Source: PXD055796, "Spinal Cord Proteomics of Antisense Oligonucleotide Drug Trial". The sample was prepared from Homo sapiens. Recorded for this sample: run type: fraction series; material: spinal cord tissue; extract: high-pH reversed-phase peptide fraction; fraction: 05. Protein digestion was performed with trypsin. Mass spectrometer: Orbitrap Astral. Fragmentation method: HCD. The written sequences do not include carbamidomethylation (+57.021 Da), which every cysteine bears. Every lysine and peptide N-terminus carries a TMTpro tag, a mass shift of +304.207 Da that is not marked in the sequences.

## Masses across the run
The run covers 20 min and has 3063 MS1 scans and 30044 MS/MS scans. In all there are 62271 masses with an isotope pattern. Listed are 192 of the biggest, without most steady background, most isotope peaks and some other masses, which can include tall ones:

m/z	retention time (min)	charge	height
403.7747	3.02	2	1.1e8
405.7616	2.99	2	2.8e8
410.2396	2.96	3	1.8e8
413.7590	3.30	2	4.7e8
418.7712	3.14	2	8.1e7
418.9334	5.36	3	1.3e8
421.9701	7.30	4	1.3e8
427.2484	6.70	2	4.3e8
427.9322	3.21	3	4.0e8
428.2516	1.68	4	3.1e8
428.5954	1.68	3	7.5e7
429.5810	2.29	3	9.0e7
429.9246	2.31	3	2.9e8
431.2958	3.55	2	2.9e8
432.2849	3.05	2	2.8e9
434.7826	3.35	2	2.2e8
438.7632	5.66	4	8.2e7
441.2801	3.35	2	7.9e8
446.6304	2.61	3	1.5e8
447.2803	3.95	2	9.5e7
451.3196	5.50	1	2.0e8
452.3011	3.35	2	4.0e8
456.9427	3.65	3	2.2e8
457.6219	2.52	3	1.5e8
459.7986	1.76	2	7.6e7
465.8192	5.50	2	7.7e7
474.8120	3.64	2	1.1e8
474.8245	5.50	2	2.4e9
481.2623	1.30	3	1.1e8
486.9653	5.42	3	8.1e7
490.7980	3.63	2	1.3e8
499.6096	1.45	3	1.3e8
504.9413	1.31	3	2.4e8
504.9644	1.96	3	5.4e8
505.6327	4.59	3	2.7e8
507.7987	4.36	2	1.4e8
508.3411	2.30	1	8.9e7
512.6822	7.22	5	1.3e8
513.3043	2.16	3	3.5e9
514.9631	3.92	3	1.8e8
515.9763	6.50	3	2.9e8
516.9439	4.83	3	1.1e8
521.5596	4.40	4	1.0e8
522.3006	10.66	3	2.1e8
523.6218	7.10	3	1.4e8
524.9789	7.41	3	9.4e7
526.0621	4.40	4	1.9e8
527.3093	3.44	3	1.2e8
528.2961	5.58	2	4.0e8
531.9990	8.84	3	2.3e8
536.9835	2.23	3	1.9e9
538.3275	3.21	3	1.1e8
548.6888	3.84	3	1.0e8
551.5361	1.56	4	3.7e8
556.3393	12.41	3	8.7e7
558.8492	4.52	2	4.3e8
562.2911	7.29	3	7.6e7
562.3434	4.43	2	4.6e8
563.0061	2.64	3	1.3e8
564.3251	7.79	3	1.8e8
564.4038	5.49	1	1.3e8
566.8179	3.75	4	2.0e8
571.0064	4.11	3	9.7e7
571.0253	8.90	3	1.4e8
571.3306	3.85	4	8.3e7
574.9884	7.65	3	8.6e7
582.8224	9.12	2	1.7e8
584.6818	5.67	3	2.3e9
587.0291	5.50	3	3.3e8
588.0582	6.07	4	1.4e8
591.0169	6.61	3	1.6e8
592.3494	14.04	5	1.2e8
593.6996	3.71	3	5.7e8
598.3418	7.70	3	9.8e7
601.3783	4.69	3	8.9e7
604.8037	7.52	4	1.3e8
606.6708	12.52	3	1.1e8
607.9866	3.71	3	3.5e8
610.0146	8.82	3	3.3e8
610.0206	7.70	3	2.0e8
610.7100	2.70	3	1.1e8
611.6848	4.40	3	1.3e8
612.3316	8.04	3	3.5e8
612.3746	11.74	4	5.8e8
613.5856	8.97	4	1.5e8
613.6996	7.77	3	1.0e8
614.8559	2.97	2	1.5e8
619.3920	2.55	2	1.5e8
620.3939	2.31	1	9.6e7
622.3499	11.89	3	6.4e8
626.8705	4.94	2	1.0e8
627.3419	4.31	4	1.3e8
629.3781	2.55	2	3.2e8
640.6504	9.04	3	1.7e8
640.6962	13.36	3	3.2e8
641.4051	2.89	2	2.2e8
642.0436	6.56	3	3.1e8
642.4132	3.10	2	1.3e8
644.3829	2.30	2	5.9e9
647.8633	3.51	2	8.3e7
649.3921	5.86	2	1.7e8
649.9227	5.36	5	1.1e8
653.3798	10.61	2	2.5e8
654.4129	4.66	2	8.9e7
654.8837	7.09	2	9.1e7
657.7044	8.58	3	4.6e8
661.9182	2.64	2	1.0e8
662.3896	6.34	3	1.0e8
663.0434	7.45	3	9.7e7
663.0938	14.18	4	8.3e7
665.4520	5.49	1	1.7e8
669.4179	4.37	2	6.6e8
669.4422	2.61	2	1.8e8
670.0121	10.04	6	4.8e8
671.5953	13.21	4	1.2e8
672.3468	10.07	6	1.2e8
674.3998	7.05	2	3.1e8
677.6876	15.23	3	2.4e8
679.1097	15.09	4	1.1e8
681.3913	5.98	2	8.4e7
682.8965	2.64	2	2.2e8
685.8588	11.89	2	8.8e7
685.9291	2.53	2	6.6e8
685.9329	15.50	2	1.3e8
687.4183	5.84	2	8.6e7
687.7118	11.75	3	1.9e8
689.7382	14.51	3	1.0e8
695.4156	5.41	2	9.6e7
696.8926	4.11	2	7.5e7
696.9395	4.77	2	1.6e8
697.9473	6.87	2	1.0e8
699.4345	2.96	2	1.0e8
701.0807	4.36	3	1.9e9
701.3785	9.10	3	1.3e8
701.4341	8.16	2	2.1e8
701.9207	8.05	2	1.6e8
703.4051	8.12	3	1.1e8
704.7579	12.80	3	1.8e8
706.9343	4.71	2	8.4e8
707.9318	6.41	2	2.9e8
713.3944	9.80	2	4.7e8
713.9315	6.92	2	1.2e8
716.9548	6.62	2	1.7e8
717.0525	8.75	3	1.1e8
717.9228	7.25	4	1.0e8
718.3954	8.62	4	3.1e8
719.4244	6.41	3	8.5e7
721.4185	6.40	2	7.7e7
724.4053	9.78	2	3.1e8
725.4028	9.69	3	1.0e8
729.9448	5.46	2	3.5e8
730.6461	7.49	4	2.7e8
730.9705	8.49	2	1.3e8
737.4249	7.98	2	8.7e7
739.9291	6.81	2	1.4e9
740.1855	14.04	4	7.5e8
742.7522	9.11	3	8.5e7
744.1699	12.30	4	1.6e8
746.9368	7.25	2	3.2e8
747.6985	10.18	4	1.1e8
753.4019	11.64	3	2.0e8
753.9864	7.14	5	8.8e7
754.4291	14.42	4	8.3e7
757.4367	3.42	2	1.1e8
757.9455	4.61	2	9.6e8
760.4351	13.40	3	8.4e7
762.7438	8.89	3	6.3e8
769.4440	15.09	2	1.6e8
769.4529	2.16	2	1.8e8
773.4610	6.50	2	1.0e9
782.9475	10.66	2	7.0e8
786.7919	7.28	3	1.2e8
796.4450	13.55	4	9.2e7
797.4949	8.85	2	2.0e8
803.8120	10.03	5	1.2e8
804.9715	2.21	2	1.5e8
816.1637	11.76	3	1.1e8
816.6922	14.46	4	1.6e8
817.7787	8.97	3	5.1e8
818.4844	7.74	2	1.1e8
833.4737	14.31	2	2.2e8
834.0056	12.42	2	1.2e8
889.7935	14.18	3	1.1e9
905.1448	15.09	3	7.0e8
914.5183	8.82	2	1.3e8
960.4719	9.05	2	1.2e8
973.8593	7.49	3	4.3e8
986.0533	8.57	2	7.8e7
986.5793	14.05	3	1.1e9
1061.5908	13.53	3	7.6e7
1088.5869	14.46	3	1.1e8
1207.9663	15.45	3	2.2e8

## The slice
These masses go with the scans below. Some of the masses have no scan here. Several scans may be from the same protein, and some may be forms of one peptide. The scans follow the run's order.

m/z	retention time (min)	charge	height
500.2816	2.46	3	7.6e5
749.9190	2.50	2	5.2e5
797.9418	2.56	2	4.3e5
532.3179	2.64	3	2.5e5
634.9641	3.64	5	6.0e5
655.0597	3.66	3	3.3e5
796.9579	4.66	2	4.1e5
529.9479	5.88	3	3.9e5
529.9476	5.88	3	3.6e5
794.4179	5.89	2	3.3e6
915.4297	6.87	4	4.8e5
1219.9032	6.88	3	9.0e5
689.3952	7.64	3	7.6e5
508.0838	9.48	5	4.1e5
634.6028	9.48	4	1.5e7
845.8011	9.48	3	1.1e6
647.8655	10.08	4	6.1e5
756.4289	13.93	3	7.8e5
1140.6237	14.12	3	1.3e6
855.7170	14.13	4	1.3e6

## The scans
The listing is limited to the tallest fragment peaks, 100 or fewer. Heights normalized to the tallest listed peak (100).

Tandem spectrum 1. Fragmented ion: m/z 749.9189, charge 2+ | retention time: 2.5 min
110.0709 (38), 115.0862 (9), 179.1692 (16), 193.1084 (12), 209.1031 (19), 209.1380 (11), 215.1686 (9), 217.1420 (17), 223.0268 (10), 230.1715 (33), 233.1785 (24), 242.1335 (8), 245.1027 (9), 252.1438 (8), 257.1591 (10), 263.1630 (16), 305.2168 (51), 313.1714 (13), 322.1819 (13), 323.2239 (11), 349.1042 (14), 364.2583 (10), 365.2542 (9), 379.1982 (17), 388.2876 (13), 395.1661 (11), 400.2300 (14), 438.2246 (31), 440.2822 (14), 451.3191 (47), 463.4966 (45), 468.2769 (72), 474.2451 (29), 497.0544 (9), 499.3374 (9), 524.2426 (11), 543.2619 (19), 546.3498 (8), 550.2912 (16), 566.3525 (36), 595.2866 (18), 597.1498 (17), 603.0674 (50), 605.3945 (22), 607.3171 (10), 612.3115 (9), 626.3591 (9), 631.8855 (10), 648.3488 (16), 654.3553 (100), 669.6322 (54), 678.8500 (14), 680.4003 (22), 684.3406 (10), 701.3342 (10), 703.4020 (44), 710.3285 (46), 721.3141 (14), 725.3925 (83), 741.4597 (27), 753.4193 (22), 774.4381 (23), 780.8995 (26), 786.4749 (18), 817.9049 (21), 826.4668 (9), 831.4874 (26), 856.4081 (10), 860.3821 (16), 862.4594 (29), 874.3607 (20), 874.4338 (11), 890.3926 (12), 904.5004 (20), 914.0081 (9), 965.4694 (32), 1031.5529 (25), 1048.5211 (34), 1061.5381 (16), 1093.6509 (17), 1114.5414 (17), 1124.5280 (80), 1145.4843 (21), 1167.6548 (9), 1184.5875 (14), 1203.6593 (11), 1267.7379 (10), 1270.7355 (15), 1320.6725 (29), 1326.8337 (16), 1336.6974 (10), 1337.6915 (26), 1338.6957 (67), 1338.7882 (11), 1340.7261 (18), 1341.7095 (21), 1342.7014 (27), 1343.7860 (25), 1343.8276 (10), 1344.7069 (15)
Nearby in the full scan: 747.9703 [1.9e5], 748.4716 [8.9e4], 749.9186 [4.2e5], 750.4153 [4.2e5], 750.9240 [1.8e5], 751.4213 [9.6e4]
What each peak is: immonium H 110.0709, internal AAHD 395.1661, a1 440.2822, y1 451.3191, b1 468.2769, y2 566.3525, a2 626.3591, b2 654.3553, y3 703.4020, b3 725.3925, y4 774.4381, y6 1031.5529, b6 1048.5211
Assignment: YWAAHDK
Match probability: 99%
From: Contactin-1 (CNTN1, Q12860)

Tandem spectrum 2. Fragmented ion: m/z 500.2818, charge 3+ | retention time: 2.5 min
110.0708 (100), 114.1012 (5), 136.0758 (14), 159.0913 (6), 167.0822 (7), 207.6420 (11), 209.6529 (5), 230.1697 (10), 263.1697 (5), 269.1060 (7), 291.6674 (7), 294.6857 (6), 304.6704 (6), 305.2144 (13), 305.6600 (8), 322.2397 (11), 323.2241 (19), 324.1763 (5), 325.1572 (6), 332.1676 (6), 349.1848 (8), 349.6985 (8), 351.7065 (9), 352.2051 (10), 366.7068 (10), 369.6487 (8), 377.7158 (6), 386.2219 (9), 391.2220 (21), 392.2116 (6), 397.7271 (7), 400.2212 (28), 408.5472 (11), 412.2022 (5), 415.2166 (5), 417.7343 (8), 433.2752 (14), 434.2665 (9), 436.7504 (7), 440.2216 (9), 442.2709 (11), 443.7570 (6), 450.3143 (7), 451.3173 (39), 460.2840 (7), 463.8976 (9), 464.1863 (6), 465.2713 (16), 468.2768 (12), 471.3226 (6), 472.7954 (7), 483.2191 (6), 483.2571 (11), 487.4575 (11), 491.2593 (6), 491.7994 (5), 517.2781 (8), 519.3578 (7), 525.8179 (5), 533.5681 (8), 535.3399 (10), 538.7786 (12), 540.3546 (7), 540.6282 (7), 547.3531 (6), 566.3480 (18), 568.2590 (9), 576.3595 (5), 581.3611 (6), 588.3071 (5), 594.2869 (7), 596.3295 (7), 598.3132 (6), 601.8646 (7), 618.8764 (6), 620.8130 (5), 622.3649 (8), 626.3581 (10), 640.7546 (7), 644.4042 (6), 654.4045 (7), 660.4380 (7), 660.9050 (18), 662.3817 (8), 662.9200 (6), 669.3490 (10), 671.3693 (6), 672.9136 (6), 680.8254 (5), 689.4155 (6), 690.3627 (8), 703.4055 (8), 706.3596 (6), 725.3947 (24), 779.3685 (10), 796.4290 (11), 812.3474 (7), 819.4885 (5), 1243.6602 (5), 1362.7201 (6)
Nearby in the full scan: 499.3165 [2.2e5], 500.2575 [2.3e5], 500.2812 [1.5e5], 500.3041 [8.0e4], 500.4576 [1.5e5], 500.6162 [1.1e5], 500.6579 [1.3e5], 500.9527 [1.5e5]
Same neutral mass as scan 1, in a different charge state and at about the same time. Shared peaks include scan 1's b1, b3, y1, y2 and y3.
What each peak is: immonium H 110.0708, immonium Y 136.0758, immonium W 159.0913, whole tag 305.2144, y3^2 352.2051, y1 451.3173, b1 468.2768, y2 566.3480, a2 626.3581, y3 703.4055, b3 725.3947, b4 796.4290
Assignment: YWAAHDK
Match probability: 90%
From: Contactin-1 (CNTN1, Q12860)

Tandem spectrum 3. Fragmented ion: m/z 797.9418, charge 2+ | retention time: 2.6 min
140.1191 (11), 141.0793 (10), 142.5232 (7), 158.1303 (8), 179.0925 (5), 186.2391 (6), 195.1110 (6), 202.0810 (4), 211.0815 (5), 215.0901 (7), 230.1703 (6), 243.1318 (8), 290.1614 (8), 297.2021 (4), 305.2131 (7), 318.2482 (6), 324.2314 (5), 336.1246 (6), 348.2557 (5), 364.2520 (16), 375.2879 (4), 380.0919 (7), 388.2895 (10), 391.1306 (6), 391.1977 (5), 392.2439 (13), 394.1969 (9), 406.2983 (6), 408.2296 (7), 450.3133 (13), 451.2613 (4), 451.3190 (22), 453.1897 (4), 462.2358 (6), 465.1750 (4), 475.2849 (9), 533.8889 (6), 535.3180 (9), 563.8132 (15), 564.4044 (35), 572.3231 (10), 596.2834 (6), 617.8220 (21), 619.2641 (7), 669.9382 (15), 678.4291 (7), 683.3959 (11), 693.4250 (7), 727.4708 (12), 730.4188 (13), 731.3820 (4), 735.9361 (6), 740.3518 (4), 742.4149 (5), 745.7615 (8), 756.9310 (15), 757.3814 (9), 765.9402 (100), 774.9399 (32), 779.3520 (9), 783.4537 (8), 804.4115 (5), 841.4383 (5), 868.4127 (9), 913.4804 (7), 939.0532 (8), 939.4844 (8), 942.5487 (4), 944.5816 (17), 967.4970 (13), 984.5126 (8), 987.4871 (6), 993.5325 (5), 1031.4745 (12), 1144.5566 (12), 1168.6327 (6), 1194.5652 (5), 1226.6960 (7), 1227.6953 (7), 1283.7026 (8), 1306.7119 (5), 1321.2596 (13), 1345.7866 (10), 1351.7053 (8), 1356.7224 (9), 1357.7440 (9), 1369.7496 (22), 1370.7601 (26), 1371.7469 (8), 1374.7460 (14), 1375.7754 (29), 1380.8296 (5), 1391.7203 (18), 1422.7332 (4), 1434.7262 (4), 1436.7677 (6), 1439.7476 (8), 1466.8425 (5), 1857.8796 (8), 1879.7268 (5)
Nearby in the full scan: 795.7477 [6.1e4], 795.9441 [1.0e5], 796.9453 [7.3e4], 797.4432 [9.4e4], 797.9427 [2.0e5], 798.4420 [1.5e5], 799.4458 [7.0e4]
What each peak is: whole tag 305.2131, a1 364.2520, b1 392.2439, y1 451.3190, b2-64 475.2849, y2 564.4044, y3 727.4708, b4 740.3518, prec-64^2 765.9402, b5-64 804.4115, b5 868.4127, y5 942.5487, b6 1031.4745, b7 1144.5566
Assignment: SM[Oxidation]NSQYLK
Match probability: 90%
From: Lysosomal protective protein (CTSA, P10619)

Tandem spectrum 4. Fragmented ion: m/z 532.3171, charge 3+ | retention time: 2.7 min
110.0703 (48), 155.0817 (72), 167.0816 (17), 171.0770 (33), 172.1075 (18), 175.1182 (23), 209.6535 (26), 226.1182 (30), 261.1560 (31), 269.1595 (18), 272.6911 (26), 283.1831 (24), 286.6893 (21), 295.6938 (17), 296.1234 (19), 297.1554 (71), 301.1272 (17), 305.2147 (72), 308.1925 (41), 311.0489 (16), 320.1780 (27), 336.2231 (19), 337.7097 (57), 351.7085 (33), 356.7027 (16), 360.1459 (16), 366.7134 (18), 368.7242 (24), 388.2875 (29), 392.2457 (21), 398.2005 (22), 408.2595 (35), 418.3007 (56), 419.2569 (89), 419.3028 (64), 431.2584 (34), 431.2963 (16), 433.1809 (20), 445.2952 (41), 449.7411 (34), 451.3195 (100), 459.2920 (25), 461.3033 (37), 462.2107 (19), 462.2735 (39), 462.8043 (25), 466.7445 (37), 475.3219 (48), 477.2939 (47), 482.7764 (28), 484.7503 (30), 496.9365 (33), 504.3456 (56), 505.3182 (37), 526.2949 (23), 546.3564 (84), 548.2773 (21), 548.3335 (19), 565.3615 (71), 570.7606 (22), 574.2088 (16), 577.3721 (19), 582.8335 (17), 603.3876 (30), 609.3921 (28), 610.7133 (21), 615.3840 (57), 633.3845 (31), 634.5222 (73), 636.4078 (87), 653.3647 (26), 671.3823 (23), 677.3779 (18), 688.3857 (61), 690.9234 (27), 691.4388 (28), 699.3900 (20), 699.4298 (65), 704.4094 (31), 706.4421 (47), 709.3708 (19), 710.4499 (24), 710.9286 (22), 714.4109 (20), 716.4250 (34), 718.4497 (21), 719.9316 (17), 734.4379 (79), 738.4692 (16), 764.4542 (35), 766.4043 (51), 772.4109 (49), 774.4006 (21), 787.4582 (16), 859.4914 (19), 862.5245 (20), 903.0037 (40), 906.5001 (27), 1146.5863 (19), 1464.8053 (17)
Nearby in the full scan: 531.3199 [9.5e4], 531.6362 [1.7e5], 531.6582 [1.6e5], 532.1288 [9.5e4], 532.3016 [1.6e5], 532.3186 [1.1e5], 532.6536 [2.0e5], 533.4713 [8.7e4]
What each peak is: internal PGA 226.1182, y2^2 283.1831, internal PGAA 297.1554, whole tag 305.2147, b1 418.3007, y6^2 431.2584, y1 451.3195, b2 546.3564, y2-17 548.3335, y2 565.3615, b3-18 615.3840, b3 633.3845, y3 636.4078, a4 706.4421, b4-18 716.4250, b4 734.4379, y5 764.4542
Assignment: LQSTPGAANK
Match probability: 99%
From: mRNA-decapping enzyme 1B (DCP1B, Q8IZD4)

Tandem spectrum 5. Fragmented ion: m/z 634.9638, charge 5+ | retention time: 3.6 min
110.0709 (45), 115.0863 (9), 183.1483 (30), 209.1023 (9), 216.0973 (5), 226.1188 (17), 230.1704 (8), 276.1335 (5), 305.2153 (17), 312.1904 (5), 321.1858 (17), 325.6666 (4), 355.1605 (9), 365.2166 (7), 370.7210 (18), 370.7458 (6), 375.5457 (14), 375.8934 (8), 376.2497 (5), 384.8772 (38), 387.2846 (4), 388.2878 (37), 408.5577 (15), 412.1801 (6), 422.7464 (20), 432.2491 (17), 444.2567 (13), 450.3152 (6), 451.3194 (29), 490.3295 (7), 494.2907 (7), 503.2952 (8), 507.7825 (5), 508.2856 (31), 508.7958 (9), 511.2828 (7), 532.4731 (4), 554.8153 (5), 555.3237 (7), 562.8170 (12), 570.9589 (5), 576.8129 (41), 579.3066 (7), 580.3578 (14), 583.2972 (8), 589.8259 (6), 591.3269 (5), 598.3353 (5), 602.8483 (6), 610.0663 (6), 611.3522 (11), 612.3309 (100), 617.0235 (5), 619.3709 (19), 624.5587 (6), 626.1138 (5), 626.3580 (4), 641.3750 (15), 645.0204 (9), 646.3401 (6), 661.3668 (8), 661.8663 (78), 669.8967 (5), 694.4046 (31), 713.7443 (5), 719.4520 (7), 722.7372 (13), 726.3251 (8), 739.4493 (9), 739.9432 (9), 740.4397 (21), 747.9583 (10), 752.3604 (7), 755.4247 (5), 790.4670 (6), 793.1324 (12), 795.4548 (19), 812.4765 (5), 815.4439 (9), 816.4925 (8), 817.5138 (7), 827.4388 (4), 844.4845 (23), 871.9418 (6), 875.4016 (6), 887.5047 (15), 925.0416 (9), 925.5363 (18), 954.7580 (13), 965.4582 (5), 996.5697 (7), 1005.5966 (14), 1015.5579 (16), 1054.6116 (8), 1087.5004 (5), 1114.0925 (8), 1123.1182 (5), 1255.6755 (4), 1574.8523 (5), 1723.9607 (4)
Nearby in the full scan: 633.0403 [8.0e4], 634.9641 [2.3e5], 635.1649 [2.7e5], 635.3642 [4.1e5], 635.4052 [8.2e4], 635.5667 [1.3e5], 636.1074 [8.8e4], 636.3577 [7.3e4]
What each peak is: immonium H 110.0709, internal HA 209.1023, internal TN 216.0973, internal PQ 226.1188, internal FQ 276.1335, whole tag 305.2153, internal PIT 312.1904, b3^2 321.1858, internal PQE 355.1605, b4^2 370.7210, b1 376.2497, b7^3 384.8772, b8^3 408.5577, internal PQEG 412.1801, b5^2 444.2567, y1 451.3194, internal GK 490.3295, y6-18^2 494.2907, y6^2 503.2952, b6^2 508.2856, b7^2 576.8129, y2 580.3578, b8^2 612.3309, y11^3 617.0235, internal EGK 619.3709, b3 641.3750, b9^2 661.8663, y3 694.4046, y7^2 719.4520, b14^3 722.7372, y8-17^2 739.4493, b4 740.4397, y8^2 747.9583, y4 795.4548, y9^2 812.4765, internal PQEGK 844.4845, b5 887.5047, y11^2 925.0416, y11^2 M+1 925.5363, y6 1005.5966, b6 1015.5579, b15-18^2 1123.1182
Assignment: AQHVFQHAVPQEGKPITNQ[Deamidated]K
Match probability: 95%
From: Bleomycin hydrolase (BLMH, Q13867)

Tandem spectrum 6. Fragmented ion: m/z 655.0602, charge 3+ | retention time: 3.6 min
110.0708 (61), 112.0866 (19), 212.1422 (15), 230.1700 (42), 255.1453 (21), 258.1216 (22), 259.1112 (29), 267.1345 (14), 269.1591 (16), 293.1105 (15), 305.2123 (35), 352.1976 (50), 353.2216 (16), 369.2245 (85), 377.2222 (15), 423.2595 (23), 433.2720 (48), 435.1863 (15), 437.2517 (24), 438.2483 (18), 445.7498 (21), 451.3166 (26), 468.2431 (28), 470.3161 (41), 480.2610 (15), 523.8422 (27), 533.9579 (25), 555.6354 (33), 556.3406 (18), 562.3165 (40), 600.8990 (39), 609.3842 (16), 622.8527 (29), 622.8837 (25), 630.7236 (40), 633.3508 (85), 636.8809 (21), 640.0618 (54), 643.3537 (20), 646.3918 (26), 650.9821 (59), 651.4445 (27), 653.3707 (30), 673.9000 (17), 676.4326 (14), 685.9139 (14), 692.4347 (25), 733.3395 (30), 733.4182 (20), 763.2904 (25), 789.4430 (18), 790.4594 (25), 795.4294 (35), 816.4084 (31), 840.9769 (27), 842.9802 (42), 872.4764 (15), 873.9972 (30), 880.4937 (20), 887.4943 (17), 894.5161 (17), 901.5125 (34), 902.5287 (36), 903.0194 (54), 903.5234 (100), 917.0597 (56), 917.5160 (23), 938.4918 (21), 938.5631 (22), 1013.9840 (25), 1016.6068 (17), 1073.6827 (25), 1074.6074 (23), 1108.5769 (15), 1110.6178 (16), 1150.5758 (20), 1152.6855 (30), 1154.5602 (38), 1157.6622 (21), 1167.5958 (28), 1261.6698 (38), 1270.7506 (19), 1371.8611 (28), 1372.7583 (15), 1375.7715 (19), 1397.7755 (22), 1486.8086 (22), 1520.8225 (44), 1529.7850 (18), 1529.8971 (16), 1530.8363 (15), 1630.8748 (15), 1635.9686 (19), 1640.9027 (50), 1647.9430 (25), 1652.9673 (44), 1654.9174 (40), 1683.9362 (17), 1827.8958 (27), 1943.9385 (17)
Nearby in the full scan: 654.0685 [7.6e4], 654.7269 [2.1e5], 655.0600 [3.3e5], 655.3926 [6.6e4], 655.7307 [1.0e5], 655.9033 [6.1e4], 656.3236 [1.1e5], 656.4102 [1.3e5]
What each peak is: immonium R-17 112.0866, y2-17 255.1453, whole tag 305.2123, y3-17 352.1976, y3 369.2245, b1 433.2720, b2 562.3165, b4 789.4430, b5-18 872.4764, b7 1074.6074, y9-17 1270.7506, y11 1529.8971
Assignment: QELNTIASKPPR isolated at M+1
Match probability: 75%
From: Integrin alpha-M (ITGAM, P11215), if the peptide is right

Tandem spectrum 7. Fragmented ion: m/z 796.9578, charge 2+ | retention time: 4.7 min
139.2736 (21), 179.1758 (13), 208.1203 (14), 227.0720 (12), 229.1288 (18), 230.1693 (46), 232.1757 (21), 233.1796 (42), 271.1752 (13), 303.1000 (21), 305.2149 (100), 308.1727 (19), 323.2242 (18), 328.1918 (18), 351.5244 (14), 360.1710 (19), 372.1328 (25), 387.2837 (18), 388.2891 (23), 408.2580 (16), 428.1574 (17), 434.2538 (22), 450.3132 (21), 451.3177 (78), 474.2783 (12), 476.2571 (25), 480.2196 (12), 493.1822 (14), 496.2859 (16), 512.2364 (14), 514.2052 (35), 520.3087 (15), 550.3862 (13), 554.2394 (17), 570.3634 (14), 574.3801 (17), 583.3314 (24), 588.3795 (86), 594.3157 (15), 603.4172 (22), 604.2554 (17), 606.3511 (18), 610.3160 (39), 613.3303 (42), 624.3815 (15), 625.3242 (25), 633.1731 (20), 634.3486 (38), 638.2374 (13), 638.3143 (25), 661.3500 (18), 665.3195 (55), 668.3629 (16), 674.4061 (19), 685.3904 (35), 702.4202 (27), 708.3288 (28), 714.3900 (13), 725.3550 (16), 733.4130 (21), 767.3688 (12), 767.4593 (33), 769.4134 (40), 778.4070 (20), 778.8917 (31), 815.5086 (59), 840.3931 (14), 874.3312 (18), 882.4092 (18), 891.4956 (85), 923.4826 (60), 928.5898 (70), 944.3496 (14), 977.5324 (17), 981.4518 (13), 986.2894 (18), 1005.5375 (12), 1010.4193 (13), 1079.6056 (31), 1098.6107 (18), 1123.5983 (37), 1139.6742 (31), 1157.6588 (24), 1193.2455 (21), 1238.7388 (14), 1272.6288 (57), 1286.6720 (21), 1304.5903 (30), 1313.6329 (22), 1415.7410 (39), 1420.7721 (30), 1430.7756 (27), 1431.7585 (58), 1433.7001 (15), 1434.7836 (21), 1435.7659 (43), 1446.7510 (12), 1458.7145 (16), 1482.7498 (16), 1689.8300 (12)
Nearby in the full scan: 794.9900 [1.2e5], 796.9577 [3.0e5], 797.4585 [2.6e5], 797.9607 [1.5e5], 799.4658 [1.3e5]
What each peak is: whole tag 305.2149, y4^2 408.2580, y1 451.3177, y2 588.3795, b3 665.3195, y3-17 685.3904, y3 702.4202, b4 778.4070, y4 815.5086, b5 891.4956, y5 928.5898, b6 1005.5375, y7 1157.6588
Assignment: MNDILNHK
Match probability: 99%
From: Bleomycin hydrolase (BLMH, Q13867)

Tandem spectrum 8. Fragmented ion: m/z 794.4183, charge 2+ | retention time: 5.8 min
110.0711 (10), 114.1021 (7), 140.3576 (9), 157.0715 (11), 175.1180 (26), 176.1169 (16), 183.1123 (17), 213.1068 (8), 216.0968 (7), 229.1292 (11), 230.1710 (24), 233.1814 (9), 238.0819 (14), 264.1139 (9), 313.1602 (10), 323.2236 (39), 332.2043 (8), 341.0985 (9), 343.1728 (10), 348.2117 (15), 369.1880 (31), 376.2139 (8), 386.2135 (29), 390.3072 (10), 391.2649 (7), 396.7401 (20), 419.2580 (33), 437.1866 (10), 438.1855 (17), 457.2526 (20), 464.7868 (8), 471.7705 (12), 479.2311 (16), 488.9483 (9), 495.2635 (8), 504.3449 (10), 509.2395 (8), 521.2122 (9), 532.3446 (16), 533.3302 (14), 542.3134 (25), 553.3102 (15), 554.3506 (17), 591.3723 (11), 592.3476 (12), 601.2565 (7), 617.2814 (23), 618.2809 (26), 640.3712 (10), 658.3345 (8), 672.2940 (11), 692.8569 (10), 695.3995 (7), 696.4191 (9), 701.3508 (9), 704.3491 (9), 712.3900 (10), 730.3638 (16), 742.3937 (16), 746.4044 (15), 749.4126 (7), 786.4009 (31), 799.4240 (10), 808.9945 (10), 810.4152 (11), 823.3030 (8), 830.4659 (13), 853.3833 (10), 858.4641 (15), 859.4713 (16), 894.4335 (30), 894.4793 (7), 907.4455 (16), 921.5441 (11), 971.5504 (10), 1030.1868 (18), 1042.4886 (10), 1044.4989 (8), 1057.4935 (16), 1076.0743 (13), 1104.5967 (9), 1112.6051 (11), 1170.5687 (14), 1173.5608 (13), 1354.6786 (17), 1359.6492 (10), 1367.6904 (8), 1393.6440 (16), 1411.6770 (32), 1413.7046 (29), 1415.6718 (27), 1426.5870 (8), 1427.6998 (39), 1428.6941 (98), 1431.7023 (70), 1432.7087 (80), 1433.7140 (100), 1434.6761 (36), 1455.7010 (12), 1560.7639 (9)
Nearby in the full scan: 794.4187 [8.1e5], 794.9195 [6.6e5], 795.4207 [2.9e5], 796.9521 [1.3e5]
What each peak is: y1 175.1180, y3-17 369.1880, y3 386.2135, a1 391.2649, b1 419.2580, y4 457.2526, a2 504.3449, b2 532.3446, y5 617.2814, b3 695.3995, y6 730.3638, a4 830.4659, b4 858.4641, b4 M+1 859.4713, b5 971.5504, b9 1413.7046
Assignment: NIYYLCAPNR
Match probability: 99%
From: Heat shock protein 75 kDa, mitochondrial (TRAP1, Q12931)

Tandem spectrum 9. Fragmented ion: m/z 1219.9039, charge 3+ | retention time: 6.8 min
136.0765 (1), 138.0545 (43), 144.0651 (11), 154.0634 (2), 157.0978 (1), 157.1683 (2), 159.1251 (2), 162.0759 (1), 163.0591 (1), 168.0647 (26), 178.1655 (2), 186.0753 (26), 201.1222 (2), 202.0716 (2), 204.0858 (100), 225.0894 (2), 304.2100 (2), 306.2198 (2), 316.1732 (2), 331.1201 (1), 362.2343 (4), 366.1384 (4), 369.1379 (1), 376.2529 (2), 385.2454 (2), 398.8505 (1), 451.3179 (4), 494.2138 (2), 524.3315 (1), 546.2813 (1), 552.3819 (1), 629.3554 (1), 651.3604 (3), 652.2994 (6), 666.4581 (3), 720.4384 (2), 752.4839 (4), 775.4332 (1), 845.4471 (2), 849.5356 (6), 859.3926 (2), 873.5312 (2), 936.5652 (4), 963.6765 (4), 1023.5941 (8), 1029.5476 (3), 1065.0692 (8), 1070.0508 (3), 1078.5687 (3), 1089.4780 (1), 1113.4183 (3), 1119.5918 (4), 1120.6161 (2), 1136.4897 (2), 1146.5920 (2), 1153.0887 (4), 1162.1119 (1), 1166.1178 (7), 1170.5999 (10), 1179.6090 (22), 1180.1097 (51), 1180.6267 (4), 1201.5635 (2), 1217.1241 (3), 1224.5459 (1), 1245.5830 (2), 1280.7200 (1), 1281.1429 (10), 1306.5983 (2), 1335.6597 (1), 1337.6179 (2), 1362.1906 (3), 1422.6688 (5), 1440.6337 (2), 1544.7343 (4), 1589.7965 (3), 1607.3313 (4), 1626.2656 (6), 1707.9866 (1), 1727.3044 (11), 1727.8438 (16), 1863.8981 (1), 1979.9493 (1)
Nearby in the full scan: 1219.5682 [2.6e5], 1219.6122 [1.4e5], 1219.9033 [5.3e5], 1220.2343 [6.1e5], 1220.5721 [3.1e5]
What each peak is: immonium Y 136.0765, oxonium HexNAc fragment 138.0545, oxonium HexNAc fragment 144.0651, oxonium HexNAc-2H2O 168.0647, oxonium HexNAc-H2O 186.0753, internal SI 201.1222, oxonium HexNAc 204.0858, b1 362.2343, oxonium HexHexNAc 366.1384, y1 451.3179, y4 752.4839, y5 849.5356, y6 936.5652, y7 1023.5941, Y1^2 1179.6090, Y1^2 M+1 1180.1097, b8-18 1201.5635, Y2^2 1281.1429, b9 1306.5983
Assignment: GN[Glycan:HexNAc5Hex3]YSCFVSSPSITK isolated at M+1
Match probability: 90%
From: Contactin-1 (CNTN1, Q12860)

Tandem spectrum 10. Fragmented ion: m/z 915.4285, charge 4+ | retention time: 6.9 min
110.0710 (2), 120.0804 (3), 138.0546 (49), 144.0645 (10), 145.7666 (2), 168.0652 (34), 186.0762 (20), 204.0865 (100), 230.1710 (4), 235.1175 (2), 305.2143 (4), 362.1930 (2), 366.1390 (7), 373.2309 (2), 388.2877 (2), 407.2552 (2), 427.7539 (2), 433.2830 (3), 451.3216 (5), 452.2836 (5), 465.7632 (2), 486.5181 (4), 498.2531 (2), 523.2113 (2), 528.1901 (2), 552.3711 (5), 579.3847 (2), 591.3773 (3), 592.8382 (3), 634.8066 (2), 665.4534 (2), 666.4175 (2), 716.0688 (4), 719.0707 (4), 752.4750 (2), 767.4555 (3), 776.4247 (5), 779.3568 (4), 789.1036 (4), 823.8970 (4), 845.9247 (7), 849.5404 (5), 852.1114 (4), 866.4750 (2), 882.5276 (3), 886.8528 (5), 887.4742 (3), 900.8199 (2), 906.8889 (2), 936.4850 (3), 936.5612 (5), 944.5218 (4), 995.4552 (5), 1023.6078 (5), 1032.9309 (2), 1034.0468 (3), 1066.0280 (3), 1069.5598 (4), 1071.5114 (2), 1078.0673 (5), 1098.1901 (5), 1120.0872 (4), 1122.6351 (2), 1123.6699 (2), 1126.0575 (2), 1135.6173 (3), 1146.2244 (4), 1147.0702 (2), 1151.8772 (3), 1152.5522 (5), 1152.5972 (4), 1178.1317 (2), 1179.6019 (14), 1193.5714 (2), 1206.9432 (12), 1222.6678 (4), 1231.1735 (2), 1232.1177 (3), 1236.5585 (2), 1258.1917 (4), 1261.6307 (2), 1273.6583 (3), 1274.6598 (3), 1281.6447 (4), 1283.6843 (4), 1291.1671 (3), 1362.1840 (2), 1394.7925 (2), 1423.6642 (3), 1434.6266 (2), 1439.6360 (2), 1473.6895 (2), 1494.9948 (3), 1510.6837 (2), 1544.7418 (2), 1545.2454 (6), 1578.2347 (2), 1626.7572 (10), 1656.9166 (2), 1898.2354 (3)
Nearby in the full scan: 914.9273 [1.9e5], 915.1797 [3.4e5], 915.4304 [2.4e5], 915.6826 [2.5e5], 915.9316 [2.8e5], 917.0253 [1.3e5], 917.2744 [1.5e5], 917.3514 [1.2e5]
What each peak is: immonium F 120.0804, oxonium HexNAc fragment 138.0546, oxonium HexNAc fragment 144.0645, oxonium HexNAc-2H2O 168.0652, oxonium HexNAc-H2O 186.0762, oxonium HexNAc 204.0865, whole tag 305.2143, oxonium HexHexNAc 366.1390, y1 451.3216, oxonium Hex2HexNAc 528.1901, y2 552.3711, y3 665.4534, y4 752.4750, y5 849.5404, y6 936.5612, y7 1023.6078, Y0^2 1078.0673, Y1^2 1179.6019, Y3^2 1362.1840, b11-17 1473.6895
Assignment: GN[Glycan:HexNAc5Hex3]YSCFVSSPSITK isolated at M+2
Match probability: 90%
From: Contactin-1 (CNTN1, Q12860)

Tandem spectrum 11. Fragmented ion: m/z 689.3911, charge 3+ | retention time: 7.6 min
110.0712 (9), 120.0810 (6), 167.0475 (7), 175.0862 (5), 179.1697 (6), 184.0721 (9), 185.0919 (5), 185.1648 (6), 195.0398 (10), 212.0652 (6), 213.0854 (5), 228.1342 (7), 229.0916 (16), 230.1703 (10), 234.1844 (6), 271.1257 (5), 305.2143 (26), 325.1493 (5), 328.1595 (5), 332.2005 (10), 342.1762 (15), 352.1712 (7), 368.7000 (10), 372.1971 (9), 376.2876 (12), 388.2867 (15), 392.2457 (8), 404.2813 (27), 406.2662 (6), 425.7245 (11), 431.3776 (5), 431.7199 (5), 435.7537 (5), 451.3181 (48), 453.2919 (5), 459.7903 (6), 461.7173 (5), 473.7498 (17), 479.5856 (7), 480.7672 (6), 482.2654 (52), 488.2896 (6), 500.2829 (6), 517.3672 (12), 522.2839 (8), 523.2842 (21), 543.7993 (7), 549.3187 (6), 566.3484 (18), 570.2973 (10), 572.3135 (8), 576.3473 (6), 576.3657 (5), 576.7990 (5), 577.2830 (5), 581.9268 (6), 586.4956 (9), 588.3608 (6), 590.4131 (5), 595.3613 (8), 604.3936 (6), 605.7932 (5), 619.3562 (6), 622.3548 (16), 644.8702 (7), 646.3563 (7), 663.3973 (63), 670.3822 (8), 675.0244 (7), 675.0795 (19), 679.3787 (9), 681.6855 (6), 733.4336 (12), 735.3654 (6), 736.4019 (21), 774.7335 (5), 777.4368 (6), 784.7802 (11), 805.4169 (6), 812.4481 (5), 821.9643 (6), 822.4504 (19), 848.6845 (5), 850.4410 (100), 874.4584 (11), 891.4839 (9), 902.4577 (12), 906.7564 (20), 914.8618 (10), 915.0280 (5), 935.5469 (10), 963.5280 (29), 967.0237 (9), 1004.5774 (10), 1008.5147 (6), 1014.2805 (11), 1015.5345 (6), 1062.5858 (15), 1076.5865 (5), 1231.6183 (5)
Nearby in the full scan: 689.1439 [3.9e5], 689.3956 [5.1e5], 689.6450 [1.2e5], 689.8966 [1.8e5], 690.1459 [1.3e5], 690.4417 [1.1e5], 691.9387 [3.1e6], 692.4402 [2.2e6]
What each peak is: internal GGN 229.0916, whole tag 305.2143, internal VGGN 328.1595, y3^2 332.2005, internal INN 342.1762, b1 392.2457, y1 451.3181, b2 523.2842, y7-17^2 543.7993, y2-17 549.3187, y2 566.3484, b3 622.3548, y3 663.3973, b4 679.3787, b5 736.4019, y4 777.4368, a6 822.4504, b6 850.4410, y5-17 874.4584, y5 891.4839, b7 963.5280, y6 1004.5774, b8 1062.5858
Assignment: SMVGGNLVINNPDK
Match probability: 99%
From: Contactin-1 (CNTN1, Q12860)

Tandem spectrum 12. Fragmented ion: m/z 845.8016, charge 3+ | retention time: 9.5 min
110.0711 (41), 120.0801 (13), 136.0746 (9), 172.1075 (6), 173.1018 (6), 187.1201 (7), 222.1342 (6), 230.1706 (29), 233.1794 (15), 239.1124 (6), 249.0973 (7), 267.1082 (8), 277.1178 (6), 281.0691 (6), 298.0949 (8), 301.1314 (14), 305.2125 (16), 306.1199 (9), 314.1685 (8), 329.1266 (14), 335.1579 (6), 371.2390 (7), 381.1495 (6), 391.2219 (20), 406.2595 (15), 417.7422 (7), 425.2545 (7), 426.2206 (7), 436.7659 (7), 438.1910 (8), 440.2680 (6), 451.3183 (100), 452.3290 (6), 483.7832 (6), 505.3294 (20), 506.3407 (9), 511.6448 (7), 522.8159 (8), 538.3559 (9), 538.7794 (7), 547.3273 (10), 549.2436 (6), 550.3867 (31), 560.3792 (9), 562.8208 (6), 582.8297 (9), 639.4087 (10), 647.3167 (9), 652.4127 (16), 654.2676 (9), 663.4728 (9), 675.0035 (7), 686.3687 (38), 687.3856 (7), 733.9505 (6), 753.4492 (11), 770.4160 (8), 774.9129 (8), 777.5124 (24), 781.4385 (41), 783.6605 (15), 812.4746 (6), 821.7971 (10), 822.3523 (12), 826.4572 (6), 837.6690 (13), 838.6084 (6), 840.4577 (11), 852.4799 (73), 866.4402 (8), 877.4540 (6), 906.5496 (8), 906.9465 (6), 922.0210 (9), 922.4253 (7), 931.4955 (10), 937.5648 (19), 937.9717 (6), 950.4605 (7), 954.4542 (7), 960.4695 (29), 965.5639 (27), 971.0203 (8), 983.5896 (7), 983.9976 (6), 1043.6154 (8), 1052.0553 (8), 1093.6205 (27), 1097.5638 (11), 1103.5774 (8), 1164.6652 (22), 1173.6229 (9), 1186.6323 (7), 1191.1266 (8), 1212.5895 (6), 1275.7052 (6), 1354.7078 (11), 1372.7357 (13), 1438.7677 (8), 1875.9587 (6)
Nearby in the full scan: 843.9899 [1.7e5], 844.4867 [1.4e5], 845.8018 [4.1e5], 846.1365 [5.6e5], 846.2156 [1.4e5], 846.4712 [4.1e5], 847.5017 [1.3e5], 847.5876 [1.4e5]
What each peak is: immonium H 110.0711, immonium F 120.0801, internal HE-28 239.1124, internal HE-18 249.0973, internal HE 267.1082, internal FE 277.1178, internal CH 298.0949, whole tag 305.2125, internal EAL 314.1685, internal PAC 329.1266, internal HEN 381.1495, b1 406.2595, y1 451.3183, b2 505.3294, y2 550.3867, y3 663.4728, y9^2 686.3687, a4 753.4492, y4 777.5124, b4 781.4385, b5 852.4799, y5 906.5496, a6 937.5648, b6 965.5639, y6 1043.6154, b7 1093.6205, b8 1164.6652, y7-17 1186.6323, y9-17 1354.7078
Assignment: TVFEALQAPACHENLVK
Match probability: 99%
From: AP-2 complex subunit alpha-2 (AP2A2, O94973)

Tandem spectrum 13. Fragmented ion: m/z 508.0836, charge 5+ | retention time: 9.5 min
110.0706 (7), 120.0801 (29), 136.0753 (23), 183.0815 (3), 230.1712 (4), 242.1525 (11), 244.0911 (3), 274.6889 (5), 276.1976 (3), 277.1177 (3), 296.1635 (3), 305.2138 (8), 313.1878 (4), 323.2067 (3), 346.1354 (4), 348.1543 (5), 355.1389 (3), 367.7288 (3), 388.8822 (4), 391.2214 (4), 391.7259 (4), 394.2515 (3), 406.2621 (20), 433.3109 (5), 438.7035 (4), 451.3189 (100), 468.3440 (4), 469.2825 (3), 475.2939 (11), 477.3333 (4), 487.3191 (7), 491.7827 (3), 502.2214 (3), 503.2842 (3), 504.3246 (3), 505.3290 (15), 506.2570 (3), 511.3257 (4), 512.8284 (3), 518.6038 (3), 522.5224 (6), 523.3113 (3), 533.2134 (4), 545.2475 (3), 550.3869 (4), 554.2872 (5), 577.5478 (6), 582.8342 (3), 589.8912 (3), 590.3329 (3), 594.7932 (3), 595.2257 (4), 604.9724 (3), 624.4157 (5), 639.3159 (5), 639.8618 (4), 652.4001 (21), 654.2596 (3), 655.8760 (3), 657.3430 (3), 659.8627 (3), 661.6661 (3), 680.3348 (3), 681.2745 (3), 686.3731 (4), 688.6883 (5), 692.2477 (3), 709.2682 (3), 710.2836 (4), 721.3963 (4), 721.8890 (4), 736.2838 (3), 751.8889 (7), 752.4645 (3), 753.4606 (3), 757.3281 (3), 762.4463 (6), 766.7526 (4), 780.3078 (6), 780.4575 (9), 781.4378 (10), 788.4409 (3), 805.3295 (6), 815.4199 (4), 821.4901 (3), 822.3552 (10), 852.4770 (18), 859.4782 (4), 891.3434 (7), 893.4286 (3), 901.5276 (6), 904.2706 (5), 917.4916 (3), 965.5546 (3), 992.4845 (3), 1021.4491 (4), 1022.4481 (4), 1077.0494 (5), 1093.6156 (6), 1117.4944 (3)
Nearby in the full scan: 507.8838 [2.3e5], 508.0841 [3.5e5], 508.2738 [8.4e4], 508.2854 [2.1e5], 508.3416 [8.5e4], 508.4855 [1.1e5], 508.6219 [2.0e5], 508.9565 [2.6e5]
What each peak is: immonium H 110.0706, immonium F 120.0801, internal EN 244.0911, internal FE 277.1177, whole tag 305.2138, internal ALQ 313.1878, internal FEA 348.1543, b1 406.2621, y1-18 433.3109, y1 451.3189, a2 477.3333, b2-18 487.3191, b2 505.3290, y2 550.3869, internal PACHE 595.2257, b3 652.4001, y9^2 686.3731, internal PACHEN 709.2682, y10^2 721.8890, b4 781.4378, b12^2 815.4199, b5 852.4770, b6 965.5546, b7 1093.6156
Assignment: TVFEALQAPACHENLVK isolated at M+1
Match probability: 99%
From: AP-2 complex subunit alpha-2 (AP2A2, O94973)

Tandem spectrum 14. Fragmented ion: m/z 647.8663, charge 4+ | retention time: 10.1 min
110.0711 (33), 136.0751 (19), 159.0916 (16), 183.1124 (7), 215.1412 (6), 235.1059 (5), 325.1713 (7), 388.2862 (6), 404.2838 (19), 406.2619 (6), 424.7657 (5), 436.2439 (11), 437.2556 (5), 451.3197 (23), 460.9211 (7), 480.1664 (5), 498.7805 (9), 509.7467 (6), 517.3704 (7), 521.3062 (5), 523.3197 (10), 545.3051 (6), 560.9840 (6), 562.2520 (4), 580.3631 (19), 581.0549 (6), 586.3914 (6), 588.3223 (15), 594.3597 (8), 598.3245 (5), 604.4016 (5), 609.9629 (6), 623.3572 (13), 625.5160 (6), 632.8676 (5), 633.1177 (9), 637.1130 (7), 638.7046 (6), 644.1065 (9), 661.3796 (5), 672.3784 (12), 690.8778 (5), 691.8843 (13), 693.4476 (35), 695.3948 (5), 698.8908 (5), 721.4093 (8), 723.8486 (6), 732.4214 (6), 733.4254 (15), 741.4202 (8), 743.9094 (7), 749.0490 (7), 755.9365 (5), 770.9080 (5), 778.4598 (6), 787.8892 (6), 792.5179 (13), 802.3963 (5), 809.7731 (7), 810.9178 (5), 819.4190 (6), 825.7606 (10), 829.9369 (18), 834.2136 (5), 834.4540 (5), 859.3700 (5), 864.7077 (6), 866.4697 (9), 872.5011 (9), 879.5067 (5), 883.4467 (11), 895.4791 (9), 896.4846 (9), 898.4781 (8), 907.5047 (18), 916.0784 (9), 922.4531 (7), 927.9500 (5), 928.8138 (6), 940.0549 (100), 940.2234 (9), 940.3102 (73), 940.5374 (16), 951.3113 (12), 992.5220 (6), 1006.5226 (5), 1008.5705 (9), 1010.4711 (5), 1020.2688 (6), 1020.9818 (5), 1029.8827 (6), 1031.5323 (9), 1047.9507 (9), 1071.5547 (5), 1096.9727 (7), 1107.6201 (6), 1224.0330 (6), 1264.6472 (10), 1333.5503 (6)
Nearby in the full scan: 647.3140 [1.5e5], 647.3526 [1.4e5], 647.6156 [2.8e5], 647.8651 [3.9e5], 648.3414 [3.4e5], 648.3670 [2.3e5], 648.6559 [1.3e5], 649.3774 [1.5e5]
What each peak is: immonium H 110.0711, immonium W 159.0916, b1 404.2838, y1 451.3197, b2 517.3704, y6-17^2 521.3062, y11^3 560.9840, y2 580.3631, b3-18 586.3914, b3 604.4016, b10^2 672.3784, y3 693.4476, b5 778.4598, y4 792.5179, b12^2 829.9369, a6 879.5067, y12-18^2 896.4846, b13^2 898.4781, b6 907.5047, y14^2 992.5220, b8 1107.6201
Assignment: VLSSSEISVHWEHVLEK isolated at M+1
Match probability: 99%
From: Contactin-1 (CNTN1, Q12860)

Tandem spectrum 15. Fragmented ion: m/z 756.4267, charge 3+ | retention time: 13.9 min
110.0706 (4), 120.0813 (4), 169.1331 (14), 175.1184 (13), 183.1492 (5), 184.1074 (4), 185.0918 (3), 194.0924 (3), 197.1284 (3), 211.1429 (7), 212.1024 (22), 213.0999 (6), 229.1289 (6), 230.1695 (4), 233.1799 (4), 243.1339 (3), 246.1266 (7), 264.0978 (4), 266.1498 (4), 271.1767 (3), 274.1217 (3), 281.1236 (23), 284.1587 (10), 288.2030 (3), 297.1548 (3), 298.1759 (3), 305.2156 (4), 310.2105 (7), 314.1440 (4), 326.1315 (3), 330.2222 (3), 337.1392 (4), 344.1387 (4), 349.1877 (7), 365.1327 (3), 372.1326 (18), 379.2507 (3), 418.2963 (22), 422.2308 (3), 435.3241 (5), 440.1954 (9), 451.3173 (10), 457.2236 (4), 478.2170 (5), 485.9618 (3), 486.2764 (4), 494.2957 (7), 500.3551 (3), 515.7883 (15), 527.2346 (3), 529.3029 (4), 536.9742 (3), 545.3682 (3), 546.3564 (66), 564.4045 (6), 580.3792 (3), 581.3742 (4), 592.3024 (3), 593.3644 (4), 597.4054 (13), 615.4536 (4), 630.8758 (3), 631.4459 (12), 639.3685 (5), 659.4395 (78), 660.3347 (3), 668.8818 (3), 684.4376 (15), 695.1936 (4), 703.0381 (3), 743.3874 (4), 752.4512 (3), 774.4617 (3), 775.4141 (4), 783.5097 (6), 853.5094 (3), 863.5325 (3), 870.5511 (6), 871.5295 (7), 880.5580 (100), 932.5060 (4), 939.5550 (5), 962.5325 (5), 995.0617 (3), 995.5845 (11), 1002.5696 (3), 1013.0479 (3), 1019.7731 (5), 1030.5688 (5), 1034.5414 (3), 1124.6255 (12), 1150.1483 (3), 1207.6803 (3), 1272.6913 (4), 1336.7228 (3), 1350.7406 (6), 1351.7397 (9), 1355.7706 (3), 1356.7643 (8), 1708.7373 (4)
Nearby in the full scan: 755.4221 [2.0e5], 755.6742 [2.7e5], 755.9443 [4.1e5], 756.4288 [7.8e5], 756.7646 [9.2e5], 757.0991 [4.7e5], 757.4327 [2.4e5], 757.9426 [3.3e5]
What each peak is: internal PV-28 169.1331, y1 175.1184, internal LP-28 183.1492, internal PN-28 184.1074, internal SP 185.0918, internal PV 197.1284, internal LP 211.1429, internal PN 212.1024, internal IE 243.1339, internal CI-28 246.1266, internal PVS-18 266.1498, y2-17 271.1767, internal CI 274.1217, internal PVS 284.1587, y2 288.2030, internal SPI 298.1759, whole tag 305.2156, internal PIV 310.2105, internal PNC 372.1326, b1 418.2963, internal PVSPI 494.2957, y4 500.3551, b2 546.3564, y5-17 580.3792, internal PVSPIV 593.3644, y5 597.4054, a3 631.4459, b3 659.4395, y6 684.4376, y7 783.5097, b5-17 853.5094, y8-17 863.5325, y8 880.5580, y9 995.5845, a6 1002.5696, b6 1030.5688, y10 1124.6255, b8 1272.6913
Assignment: LQLPNCIEDPVSPIVLR
Match probability: 99%
From: Integrin alpha-M (ITGAM, P11215)

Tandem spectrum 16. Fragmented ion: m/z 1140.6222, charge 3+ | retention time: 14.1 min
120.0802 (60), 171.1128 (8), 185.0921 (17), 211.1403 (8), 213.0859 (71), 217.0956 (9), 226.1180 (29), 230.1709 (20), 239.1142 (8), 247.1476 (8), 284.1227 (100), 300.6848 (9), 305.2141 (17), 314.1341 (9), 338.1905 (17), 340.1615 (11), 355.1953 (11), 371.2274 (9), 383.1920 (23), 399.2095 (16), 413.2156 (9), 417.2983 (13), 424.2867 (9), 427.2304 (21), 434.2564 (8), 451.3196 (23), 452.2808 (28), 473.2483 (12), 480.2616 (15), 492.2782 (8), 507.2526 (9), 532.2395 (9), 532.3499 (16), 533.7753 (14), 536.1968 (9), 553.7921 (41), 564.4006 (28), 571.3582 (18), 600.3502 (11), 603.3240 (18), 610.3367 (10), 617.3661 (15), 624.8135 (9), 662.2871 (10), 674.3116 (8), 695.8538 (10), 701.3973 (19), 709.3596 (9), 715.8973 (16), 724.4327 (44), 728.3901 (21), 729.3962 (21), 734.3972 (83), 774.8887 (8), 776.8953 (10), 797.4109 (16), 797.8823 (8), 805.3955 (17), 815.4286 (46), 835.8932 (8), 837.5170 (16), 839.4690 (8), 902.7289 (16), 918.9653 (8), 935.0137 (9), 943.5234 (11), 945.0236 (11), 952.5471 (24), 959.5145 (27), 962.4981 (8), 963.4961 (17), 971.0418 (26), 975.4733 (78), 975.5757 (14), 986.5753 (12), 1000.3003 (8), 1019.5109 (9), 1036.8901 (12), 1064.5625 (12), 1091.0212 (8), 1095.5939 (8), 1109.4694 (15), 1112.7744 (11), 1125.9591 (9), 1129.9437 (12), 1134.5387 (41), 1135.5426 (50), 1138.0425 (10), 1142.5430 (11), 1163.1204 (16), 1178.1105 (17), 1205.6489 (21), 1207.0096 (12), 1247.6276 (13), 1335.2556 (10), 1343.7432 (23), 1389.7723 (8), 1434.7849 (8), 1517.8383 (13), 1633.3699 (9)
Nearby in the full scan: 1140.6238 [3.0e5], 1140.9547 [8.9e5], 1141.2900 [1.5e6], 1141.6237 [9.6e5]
What each peak is: immonium F 120.0802, whole tag 305.2141, internal TTH 340.1615, internal AQNV 413.2156, internal LAQN 427.2304, y1 451.3196, b2 532.3499, y2 564.4006, y9^2 715.8973, y3 724.4327, b4 734.3972, y4 837.5170, y5 952.5471, b6 959.5145, b19^2 1178.1105, b8 1205.6489, y21^2 1343.7432, b10 1389.7723, b11 1517.8383
Assignment: LNSDPQFVLAQNVGTTHDLLDICLK
Match probability: 99%
From: Bleomycin hydrolase (BLMH, Q13867)

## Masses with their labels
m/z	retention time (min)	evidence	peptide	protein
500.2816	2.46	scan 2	YWAAHDK	CNTN1
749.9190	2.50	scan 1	YWAAHDK	CNTN1
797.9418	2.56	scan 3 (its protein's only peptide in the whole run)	SM[Oxidation]NSQYLK	CTSA (rests on one peptide)
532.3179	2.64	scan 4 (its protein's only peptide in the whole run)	LQSTPGAANK	DCP1B (rests on one peptide)
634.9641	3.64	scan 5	AQHVFQHAVPQEGKPITNQ[Deamidated]K	BLMH
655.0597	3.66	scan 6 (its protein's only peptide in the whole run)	QELNTIASKPPR isolated at M+1 (uncertain)	ITGAM, if the peptide is right (rests on one peptide)
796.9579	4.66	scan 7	MNDILNHK	BLMH
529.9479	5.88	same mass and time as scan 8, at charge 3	NIYYLCAPNR	TRAP1
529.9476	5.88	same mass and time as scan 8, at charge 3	NIYYLCAPNR	TRAP1
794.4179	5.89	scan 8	NIYYLCAPNR	TRAP1
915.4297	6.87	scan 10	GN[Glycan:HexNAc5Hex3]YSCFVSSPSITK isolated at M+2	CNTN1
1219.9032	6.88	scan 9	GN[Glycan:HexNAc5Hex3]YSCFVSSPSITK isolated at M+1	CNTN1
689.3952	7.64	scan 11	SMVGGNLVINNPDK	CNTN1
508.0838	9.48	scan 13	TVFEALQAPACHENLVK isolated at M+1	AP2A2
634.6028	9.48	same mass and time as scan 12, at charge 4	TVFEALQAPACHENLVK	AP2A2
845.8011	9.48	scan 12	TVFEALQAPACHENLVK	AP2A2
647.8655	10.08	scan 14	VLSSSEISVHWEHVLEK isolated at M+1	CNTN1
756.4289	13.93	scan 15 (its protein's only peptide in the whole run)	LQLPNCIEDPVSPIVLR	ITGAM (rests on one peptide)
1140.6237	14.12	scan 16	LNSDPQFVLAQNVGTTHDLLDICLK	BLMH
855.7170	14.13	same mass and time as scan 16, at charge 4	LNSDPQFVLAQNVGTTHDLLDICLK	BLMH

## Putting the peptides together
- Scans 1, 2, 9, 10, 11 and 14: 4 peptides of Contactin-1 (CNTN1, Q12860). These scans cover residues 92-105, 207-220, 819-835 and 844-850 of its 1018 residues.
- Scans 5, 7 and 16: 3 peptides of Bleomycin hydrolase (BLMH, Q13867). These scans cover residues 18-42, 49-68 and 177-184 of its 455 residues.